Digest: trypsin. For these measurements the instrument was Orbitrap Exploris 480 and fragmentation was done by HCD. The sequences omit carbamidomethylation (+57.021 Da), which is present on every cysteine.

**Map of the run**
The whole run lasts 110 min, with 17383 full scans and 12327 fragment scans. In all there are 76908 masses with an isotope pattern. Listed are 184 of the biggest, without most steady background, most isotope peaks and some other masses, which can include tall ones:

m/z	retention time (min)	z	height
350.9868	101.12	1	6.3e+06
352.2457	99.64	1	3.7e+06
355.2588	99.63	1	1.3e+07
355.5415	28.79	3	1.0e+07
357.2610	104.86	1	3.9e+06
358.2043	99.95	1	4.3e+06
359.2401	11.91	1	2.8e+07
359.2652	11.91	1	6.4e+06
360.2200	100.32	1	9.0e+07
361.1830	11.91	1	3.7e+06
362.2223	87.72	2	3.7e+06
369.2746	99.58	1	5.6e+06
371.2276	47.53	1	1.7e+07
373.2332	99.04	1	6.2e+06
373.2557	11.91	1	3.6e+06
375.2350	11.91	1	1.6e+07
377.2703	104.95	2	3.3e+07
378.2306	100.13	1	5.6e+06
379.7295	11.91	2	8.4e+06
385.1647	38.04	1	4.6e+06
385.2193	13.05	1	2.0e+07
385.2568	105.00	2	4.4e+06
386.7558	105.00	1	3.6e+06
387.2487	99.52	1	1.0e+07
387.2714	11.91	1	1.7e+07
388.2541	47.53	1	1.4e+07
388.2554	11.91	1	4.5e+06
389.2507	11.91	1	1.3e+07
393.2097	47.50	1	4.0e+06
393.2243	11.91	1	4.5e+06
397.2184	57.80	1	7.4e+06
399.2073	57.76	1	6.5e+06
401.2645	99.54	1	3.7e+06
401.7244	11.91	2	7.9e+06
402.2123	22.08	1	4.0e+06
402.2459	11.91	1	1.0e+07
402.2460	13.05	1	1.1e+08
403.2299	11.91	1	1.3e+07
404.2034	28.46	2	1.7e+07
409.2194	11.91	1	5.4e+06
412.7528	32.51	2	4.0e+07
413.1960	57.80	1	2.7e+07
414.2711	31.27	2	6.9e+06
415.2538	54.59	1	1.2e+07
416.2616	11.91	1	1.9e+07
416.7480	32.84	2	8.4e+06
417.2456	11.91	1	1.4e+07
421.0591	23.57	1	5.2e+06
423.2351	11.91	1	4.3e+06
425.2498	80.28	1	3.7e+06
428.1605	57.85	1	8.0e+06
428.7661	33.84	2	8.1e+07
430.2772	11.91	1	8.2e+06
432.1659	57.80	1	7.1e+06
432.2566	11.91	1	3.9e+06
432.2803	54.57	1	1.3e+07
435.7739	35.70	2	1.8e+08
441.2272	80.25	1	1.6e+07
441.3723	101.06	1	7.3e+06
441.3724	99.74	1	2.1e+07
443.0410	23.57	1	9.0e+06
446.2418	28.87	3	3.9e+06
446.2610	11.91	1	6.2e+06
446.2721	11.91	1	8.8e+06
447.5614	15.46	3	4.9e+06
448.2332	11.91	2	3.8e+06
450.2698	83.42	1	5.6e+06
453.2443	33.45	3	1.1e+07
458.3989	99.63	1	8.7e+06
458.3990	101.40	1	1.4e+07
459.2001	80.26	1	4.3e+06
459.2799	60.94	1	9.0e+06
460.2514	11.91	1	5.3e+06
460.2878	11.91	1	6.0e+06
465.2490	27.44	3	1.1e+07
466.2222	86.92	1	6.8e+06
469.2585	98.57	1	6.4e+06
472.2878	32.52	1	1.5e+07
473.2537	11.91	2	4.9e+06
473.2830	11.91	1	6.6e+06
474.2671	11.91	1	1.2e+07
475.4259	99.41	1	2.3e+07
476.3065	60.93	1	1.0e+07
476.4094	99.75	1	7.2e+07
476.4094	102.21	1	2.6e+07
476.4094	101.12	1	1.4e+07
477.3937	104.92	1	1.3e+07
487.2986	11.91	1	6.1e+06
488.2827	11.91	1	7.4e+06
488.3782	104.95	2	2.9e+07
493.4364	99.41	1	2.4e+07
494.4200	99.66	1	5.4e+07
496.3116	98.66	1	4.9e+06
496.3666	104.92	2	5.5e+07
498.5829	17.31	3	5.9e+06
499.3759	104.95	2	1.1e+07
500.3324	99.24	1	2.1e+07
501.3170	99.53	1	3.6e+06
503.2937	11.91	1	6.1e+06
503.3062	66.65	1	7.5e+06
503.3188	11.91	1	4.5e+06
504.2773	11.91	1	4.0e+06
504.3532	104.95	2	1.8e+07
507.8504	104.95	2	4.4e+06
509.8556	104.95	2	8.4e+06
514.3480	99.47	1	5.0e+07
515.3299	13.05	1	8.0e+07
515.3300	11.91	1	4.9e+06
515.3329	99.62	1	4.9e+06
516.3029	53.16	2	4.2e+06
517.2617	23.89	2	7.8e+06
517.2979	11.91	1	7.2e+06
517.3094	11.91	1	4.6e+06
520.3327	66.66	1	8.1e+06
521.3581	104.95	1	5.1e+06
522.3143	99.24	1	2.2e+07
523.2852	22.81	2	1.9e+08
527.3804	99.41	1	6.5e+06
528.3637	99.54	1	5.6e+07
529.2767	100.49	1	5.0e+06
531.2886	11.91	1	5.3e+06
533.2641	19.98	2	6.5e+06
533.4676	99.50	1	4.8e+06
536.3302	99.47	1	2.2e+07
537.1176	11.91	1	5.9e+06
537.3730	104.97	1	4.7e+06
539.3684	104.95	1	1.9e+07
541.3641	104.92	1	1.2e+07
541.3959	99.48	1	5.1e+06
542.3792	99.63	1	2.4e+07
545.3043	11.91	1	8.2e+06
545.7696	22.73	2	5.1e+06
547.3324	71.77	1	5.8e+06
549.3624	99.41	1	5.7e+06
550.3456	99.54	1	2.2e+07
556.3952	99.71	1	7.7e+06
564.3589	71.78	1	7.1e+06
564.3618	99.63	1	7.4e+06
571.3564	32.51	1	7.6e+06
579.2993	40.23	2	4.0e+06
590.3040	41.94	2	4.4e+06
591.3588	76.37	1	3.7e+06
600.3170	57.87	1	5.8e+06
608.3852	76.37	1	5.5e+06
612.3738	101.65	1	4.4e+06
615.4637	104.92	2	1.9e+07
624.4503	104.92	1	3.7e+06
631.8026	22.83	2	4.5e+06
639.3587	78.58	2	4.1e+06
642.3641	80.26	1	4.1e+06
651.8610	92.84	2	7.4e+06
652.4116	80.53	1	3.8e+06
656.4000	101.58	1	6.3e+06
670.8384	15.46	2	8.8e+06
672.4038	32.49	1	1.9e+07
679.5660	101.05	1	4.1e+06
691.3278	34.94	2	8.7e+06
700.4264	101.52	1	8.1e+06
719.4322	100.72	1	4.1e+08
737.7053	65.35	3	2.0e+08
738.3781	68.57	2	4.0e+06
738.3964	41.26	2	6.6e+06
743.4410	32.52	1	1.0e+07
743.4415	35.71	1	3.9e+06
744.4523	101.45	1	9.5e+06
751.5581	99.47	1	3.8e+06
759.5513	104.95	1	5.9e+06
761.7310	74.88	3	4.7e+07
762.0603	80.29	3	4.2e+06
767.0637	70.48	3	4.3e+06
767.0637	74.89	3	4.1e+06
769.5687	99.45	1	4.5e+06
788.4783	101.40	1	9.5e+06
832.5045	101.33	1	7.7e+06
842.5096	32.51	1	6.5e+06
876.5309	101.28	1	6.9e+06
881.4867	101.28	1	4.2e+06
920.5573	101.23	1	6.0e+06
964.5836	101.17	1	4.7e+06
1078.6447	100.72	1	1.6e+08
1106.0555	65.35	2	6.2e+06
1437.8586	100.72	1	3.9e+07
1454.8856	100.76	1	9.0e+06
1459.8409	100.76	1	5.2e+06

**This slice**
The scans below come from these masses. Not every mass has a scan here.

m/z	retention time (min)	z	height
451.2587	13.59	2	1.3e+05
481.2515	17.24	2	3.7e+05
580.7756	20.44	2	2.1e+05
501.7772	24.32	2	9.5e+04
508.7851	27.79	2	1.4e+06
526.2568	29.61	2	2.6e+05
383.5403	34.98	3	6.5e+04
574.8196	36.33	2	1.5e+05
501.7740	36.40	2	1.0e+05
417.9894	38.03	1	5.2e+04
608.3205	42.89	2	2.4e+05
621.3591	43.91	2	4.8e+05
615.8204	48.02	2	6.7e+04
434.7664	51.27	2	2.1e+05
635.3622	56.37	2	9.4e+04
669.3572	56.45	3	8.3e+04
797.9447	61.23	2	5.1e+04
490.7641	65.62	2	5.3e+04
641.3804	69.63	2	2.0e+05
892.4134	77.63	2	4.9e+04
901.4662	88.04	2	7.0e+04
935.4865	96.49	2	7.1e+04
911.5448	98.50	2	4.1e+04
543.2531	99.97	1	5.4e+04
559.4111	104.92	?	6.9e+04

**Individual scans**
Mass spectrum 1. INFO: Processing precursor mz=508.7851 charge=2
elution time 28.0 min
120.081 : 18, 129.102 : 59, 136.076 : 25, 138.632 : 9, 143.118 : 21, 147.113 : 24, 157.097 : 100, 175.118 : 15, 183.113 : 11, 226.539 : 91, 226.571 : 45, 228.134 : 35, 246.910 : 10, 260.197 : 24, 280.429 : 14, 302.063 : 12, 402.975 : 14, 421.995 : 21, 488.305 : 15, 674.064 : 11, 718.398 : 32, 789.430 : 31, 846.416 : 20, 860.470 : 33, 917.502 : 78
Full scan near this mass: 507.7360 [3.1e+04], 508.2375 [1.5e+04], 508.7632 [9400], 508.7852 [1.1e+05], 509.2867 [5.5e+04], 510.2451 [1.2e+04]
Peak assignments: 157.097 = b2, 917.502 = y9, 129.102 = a2, 228.134 = b3, 860.470 = y8, 718.398 = y6, 789.430 = y7, 147.113 = y1, 260.197 = y2, 488.305 = y4
Peptide: VGAATEVELK
Conf.: very strong

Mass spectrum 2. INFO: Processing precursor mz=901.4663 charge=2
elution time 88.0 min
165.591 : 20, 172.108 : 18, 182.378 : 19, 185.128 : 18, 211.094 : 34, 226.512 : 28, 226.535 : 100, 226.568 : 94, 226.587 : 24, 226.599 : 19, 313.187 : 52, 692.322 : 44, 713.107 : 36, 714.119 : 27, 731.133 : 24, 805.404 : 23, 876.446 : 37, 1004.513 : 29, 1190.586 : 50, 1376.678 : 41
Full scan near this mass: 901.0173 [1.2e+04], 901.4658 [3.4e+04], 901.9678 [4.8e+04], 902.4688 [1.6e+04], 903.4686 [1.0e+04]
Peak assignments: 313.187 = b3, 1190.586 = y12, 692.322 = y8, 1376.678 = y13, 876.446 = y10, 1004.513 = y11, 805.404 = y9, 185.128 = b2
Peptide: LAQLWWQAIGDASSGAK
Conf.: very strong

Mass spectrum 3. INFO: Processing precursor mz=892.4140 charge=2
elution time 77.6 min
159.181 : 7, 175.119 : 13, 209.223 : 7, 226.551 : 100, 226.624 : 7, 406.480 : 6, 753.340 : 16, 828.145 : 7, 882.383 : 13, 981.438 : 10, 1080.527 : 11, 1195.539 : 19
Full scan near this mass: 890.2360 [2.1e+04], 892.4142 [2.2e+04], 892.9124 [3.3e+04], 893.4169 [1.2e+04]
Peak assignments: 1195.539 = y10, 753.340 = y6, 882.383 = y7, 175.119 = y1, 1080.527 = y9, 981.438 = y8
Peptide: SADTTLDVVEGMQFDR
Conf.: strong

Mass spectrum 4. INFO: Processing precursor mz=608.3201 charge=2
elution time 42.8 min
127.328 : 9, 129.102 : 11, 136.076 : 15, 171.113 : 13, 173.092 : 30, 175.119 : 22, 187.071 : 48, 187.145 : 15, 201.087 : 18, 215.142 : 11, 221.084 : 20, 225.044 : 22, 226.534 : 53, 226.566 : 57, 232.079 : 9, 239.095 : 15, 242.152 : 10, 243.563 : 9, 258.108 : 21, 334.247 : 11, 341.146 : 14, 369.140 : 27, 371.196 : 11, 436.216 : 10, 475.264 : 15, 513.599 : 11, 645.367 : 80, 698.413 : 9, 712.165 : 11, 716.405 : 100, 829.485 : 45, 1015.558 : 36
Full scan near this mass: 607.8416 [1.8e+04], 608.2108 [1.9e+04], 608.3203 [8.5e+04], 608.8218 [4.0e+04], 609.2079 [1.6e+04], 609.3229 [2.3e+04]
Peak assignments: 716.405 = y7, 645.367 = y6, 187.071 = internal GE, 829.485 = y8, 1015.558 = y10, 173.092 = a2, 369.140 = b4-H2O, 175.119 = y1, 258.108 = b3, 201.087 = b2, 475.264 = y4, 171.113 = internal GL, 242.152 = internal IAG
Peptide: EAGEIAGLNVSR
Conf.: very strong

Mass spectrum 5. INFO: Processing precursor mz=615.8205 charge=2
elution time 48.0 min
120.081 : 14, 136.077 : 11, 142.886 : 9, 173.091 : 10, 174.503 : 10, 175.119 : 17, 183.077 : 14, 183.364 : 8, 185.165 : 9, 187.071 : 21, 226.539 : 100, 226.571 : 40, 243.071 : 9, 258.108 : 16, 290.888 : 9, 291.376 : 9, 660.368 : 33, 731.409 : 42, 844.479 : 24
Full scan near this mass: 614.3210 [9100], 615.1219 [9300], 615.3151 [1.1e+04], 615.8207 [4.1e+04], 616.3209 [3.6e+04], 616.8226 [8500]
Peak assignments: 731.409 = y7, 660.368 = y6, 187.071 = b2, 175.119 = y1, 258.108 = b3
Peptide: EGAEIAIAVSDR
Conf.: very strong

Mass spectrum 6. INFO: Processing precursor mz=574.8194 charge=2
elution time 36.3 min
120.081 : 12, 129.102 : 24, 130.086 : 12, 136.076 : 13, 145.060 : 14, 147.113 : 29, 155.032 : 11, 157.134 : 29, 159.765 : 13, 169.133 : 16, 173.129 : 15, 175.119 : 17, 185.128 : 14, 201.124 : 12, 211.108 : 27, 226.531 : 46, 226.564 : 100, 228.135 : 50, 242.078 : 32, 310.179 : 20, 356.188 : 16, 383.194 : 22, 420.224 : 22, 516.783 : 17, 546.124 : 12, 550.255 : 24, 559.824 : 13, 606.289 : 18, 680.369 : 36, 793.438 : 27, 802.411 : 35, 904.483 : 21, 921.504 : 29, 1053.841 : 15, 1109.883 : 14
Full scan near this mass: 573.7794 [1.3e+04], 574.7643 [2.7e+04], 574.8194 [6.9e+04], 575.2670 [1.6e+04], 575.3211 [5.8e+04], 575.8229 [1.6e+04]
Peak assignments: none
Peptide: unknown

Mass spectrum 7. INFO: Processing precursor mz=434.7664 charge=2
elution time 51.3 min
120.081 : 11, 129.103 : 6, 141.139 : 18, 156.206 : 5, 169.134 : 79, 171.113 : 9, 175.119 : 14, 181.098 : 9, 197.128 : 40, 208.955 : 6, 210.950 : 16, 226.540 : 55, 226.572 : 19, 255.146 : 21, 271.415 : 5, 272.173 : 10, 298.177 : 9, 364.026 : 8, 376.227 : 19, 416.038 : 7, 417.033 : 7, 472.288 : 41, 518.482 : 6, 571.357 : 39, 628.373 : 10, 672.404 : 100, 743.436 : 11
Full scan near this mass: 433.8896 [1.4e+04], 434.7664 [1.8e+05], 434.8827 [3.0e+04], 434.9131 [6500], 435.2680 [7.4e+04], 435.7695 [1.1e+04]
Peak assignments: 672.404 = y6, 169.134 = a2, 472.288 = y4, 197.128 = b2, 571.357 = y5, 376.227 = y7-H2O 2+, 175.119 = y1, 298.177 = b3
Peptide: VPTVPSLR
Conf.: strong

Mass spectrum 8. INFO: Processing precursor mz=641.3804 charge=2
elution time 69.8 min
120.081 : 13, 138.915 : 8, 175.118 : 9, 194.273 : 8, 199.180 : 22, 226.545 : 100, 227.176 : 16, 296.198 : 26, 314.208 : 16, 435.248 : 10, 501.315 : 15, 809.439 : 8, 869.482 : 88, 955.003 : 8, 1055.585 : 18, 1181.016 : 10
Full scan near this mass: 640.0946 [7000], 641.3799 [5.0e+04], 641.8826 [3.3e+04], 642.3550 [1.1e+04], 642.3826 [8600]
Peak assignments: 869.482 = y8, 296.198 = b3-H2O, 314.208 = b3, 501.315 = y4, 435.248 = y8 2+, 175.118 = y1
Peptide: LVTVPSSPPTKR
Conf.: strong

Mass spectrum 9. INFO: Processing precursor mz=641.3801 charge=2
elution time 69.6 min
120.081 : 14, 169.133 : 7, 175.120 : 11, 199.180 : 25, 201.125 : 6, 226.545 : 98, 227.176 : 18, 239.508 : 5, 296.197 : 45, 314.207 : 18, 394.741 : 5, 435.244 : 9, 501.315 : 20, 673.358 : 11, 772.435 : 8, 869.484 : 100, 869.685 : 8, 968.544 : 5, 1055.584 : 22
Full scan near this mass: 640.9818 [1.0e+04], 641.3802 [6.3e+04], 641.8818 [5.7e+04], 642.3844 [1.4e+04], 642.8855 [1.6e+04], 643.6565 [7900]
The same precursor as scan 8 and at about the same time. Shared peaks include that scan's b3, y1, y4, y8 and y8 2+.
Peak assignments: 869.484 = y8, 296.197 = b3-H2O, 501.315 = y4, 314.207 = b3, 175.120 = y1, 435.244 = y8 2+, 772.435 = y7, 201.125 = internal VT, 968.544 = y9
Peptide: LVTVPSSPPTKR
Conf.: strong

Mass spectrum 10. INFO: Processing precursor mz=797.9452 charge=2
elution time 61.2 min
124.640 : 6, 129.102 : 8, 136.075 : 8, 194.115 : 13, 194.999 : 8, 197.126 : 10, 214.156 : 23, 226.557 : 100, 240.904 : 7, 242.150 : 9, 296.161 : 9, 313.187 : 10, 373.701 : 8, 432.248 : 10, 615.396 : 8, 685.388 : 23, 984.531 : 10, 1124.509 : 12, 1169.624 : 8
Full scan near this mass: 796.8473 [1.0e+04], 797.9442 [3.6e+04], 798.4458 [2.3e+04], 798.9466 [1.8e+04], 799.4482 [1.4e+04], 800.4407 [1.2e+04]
Peak assignments: 685.388 = y7, 214.156 = a2, 432.248 = y4, 984.531 = y10, 313.187 = b3, 242.150 = b2, 296.161 = b3-NH3, 129.102 = y1-H2O, 1169.624 = y12
Peptide: QIALNAGLEPGVVADK
Conf.: strong

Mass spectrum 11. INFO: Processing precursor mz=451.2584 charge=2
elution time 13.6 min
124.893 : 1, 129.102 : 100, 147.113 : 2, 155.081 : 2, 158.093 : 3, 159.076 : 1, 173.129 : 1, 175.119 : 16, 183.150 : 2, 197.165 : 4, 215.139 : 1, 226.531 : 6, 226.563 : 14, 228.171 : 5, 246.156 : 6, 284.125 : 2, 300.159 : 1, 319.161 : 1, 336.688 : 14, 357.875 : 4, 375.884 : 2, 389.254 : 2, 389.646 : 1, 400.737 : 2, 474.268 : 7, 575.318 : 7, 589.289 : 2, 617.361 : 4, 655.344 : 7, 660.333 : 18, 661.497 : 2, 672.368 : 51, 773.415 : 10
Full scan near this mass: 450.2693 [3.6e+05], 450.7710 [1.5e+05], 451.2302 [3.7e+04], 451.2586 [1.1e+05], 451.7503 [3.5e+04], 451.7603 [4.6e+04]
Peak assignments: none
Peptide: unassigned

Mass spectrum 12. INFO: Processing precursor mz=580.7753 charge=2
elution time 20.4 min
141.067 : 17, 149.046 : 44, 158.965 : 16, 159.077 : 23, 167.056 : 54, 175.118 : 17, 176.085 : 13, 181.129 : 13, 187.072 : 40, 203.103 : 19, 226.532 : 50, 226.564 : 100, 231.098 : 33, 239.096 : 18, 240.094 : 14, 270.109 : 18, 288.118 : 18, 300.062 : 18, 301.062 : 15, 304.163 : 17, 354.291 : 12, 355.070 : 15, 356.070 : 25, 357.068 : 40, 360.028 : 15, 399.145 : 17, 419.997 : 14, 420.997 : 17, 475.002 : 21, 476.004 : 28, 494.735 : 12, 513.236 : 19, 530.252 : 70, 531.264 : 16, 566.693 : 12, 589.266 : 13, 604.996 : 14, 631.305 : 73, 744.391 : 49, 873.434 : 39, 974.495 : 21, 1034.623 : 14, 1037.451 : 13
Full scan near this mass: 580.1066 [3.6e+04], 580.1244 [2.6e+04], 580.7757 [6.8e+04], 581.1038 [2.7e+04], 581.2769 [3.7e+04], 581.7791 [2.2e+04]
Peak assignments: 631.305 = b6, 530.252 = b5, 744.391 = y6, 187.072 = b2, 873.434 = y7, 159.077 = a2, 974.495 = y8, 513.236 = y4-NH3, 270.109 = b3-H2O, 288.118 = b3, 399.145 = b4-H2O, 304.163 = y2, 175.118 = y1
Peptide: GETELTPEER
Conf.: very strong

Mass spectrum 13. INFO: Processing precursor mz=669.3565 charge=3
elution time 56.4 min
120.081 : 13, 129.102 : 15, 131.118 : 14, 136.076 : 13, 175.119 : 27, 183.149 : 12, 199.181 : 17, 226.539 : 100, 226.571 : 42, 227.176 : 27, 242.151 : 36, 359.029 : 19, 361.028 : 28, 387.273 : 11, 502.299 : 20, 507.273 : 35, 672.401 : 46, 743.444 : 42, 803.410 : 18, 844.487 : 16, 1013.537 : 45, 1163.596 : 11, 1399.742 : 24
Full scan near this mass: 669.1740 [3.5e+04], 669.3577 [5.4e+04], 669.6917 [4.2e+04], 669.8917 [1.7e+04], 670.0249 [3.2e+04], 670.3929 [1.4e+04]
Peak assignments: 672.401 = y6, 743.444 = y7, 242.151 = b2, 175.119 = y1, 1399.742 = y13, 502.299 = y4, 844.487 = y8, 387.273 = y3
Peptide: LQVEHPVTEETAGIDLVR
Conf.: strong

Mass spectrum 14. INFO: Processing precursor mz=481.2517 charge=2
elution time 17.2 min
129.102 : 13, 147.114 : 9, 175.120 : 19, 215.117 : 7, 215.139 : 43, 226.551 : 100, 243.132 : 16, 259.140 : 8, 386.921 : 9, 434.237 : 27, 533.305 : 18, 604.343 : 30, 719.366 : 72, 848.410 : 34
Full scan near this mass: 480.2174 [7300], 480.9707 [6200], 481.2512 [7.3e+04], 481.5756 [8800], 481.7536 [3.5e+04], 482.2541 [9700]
Peak assignments: 719.366 = y7, 215.139 = a2, 848.410 = y8, 604.343 = y6, 434.237 = y4, 175.120 = y1, 533.305 = y5, 243.132 = b2, 259.140 = y2-NH3
Peptide: IEDAVSATR
Conf.: very strong

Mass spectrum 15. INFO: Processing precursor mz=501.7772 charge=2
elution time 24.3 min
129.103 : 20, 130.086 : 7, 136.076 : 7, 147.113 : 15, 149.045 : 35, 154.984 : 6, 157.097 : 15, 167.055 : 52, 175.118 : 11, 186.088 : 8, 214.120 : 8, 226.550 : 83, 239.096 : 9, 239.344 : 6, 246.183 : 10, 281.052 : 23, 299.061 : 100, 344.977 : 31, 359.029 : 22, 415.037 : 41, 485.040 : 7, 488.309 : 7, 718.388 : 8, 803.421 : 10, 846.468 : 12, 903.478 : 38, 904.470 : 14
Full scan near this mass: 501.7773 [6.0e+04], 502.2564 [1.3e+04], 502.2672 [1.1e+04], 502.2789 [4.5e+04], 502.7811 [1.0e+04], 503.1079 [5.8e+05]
Peak assignments: 903.478 = y9, 129.103 = a2, 147.113 = y1, 157.097 = b2, 846.468 = y8, 246.183 = y2, 214.120 = b3, 718.388 = y6, 186.088 = internal GGA, 488.309 = y4, 130.086 = y1-NH3
Peptide: VGGATEVE(me)VK
Conf.: moderate
Alternatives: VGGATE(me)VEVK (very weak)

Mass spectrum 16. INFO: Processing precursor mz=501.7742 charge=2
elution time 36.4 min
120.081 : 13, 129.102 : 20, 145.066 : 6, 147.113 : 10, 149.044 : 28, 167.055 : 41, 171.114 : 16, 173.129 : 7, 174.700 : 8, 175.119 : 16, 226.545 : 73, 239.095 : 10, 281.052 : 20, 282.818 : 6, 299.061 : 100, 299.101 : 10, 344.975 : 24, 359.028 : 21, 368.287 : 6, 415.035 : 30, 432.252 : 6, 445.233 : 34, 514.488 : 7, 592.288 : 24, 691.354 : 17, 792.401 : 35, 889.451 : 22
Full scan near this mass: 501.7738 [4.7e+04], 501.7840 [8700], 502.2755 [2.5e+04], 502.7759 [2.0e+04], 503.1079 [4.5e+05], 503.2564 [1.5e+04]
Peak assignments: 792.401 = y7, 445.233 = y8 2+, 592.288 = y5, 889.451 = y8, 691.354 = y6, 175.119 = y1, 432.252 = y4
Peptide: IPTVCGSLR
Conf.: very strong

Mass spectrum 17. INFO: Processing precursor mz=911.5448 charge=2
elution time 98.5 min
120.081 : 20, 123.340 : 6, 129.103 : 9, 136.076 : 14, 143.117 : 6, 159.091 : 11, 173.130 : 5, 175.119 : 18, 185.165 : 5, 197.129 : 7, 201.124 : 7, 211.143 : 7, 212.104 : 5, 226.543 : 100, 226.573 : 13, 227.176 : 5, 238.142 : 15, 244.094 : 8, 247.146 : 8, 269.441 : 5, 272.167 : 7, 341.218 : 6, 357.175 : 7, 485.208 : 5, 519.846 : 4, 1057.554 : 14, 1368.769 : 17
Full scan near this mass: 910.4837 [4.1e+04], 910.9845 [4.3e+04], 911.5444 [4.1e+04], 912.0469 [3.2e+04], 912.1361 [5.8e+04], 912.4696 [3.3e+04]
Peak assignments: none
Peptide: not identified

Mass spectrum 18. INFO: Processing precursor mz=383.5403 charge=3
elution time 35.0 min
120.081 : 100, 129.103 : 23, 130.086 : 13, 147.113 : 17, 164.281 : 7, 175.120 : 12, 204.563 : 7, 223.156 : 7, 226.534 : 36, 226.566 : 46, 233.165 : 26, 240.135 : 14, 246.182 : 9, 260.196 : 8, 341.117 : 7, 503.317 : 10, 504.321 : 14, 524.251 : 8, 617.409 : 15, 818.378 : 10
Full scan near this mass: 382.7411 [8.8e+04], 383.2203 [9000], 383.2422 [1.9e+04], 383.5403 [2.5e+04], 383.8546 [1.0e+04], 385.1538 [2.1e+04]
Peak assignments: none
Peptide: none found

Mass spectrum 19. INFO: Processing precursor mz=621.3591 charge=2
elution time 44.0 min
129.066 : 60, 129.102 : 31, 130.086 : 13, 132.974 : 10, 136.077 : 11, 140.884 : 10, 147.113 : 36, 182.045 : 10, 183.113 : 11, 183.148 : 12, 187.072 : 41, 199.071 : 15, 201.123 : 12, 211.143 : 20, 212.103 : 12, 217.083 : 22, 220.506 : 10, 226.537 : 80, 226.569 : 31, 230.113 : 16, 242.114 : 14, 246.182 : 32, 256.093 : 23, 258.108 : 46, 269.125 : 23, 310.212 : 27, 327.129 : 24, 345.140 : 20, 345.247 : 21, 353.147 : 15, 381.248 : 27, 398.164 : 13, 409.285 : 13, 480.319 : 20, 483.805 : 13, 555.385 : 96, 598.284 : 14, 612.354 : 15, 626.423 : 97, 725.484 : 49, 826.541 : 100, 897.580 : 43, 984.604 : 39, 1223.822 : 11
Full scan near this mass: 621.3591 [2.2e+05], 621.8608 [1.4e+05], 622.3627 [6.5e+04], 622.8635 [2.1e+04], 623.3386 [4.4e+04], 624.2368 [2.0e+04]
Peak assignments: 826.541 = y8, 626.423 = y6, 555.385 = y5, 129.066 = b2, 258.108 = b3, 897.580 = y9, 187.072 = internal GE, 984.604 = y10, 147.113 = y1, 246.182 = y2, 129.102 = y1-H2O, 381.248 = internal APLV, 310.212 = internal PLV, 327.129 = b4-H2O, 217.083 = internal ES, 345.247 = y3, 345.140 = b4, 211.143 = internal PL, 230.113 = a3, 199.071 = internal ES-H2O, 612.354 = parent-H2O 2+, 598.284 = b7-H2O, 398.164 = b5-H2O, 130.086 = y1-NH3, 483.805 = y10-H2O 2+, 201.123 = internal SL, 183.148 = internal PL-CO, 183.113 = internal SL-H2O
Peptide: AGESASLAPLVVK
Conf.: very strong

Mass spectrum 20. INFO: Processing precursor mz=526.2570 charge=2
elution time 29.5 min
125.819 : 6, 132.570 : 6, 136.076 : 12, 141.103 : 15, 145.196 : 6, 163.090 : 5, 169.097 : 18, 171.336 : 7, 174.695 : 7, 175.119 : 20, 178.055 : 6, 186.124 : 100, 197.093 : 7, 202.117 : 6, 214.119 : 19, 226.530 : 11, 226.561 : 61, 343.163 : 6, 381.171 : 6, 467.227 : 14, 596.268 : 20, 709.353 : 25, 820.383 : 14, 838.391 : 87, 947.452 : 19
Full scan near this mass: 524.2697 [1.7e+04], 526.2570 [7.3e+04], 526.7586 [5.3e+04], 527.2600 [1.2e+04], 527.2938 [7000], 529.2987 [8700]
Peak assignments: 186.124 = a2, 838.391 = y6, 709.353 = y5, 175.119 = y1, 596.268 = y4, 214.119 = b2, 820.383 = y6-H2O, 467.227 = y3, 136.076 = immonium Y, 197.093 = b2-NH3, 343.163 = b3
Peptide: NVELEYER
Conf.: strong

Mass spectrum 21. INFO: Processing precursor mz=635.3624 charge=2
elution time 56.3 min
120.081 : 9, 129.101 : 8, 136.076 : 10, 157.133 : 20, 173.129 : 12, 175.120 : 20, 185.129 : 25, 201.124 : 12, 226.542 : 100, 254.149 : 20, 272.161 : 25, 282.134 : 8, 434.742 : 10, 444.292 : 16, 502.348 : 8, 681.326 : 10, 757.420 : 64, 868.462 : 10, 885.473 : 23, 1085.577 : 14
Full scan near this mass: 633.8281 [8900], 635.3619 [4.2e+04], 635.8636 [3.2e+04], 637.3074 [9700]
Peak assignments: 757.420 = y7, 272.161 = b3, 185.129 = b2, 885.473 = y8, 175.120 = y1, 254.149 = b3-H2O, 157.133 = a2, 444.292 = y4, 1085.577 = y10, 201.124 = internal IS, 173.129 = internal IS-CO, 868.462 = y8-NH3
Peptide: AISLQPTDGLVR
Conf.: very strong

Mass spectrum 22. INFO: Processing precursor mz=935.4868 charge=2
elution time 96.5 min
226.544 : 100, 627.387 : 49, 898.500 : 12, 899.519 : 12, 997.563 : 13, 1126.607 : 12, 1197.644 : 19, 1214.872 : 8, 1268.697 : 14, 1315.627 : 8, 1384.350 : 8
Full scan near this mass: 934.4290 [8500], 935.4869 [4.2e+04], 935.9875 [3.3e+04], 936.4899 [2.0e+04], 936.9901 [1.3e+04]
Peak assignments: 627.387 = y5, 1197.644 = y11, 1268.697 = y12, 997.563 = y9, 898.500 = y8, 1126.607 = y10
Peptide: LMDELAAEVGVDPLEIR
Conf.: strong

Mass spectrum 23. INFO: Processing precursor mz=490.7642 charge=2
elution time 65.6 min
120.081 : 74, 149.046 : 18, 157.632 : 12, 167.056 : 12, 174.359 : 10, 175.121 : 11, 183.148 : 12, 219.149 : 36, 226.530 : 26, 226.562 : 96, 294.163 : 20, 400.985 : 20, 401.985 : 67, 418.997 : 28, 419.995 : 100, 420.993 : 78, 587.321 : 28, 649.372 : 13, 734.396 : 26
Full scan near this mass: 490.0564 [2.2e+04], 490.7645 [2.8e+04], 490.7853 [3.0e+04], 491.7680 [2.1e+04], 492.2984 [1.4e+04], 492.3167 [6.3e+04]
Peak assignments: none
Peptide: unidentified

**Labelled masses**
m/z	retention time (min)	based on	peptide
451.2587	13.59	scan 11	unlabelled
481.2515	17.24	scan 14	IEDAVSATR
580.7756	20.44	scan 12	GETELTPEER
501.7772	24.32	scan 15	VGGATEVE(me)VK (site uncertain)
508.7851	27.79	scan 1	VGAATEVELK
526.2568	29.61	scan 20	NVELEYER
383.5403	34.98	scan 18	unlabelled
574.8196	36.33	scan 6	unlabelled
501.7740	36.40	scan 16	IPTVCGSLR
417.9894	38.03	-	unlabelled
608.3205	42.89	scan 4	EAGEIAGLNVSR
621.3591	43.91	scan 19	AGESASLAPLVVK
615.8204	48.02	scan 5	EGAEIAIAVSDR
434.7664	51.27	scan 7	VPTVPSLR
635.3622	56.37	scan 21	AISLQPTDGLVR
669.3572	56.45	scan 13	LQVEHPVTEETAGIDLVR
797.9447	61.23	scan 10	QIALNAGLEPGVVADK
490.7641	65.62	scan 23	unlabelled
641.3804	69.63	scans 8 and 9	LVTVPSSPPTKR
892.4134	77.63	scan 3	SADTTLDVVEGMQFDR
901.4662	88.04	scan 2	LAQLWWQAIGDASSGAK
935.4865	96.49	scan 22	LMDELAAEVGVDPLEIR
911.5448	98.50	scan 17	unlabelled
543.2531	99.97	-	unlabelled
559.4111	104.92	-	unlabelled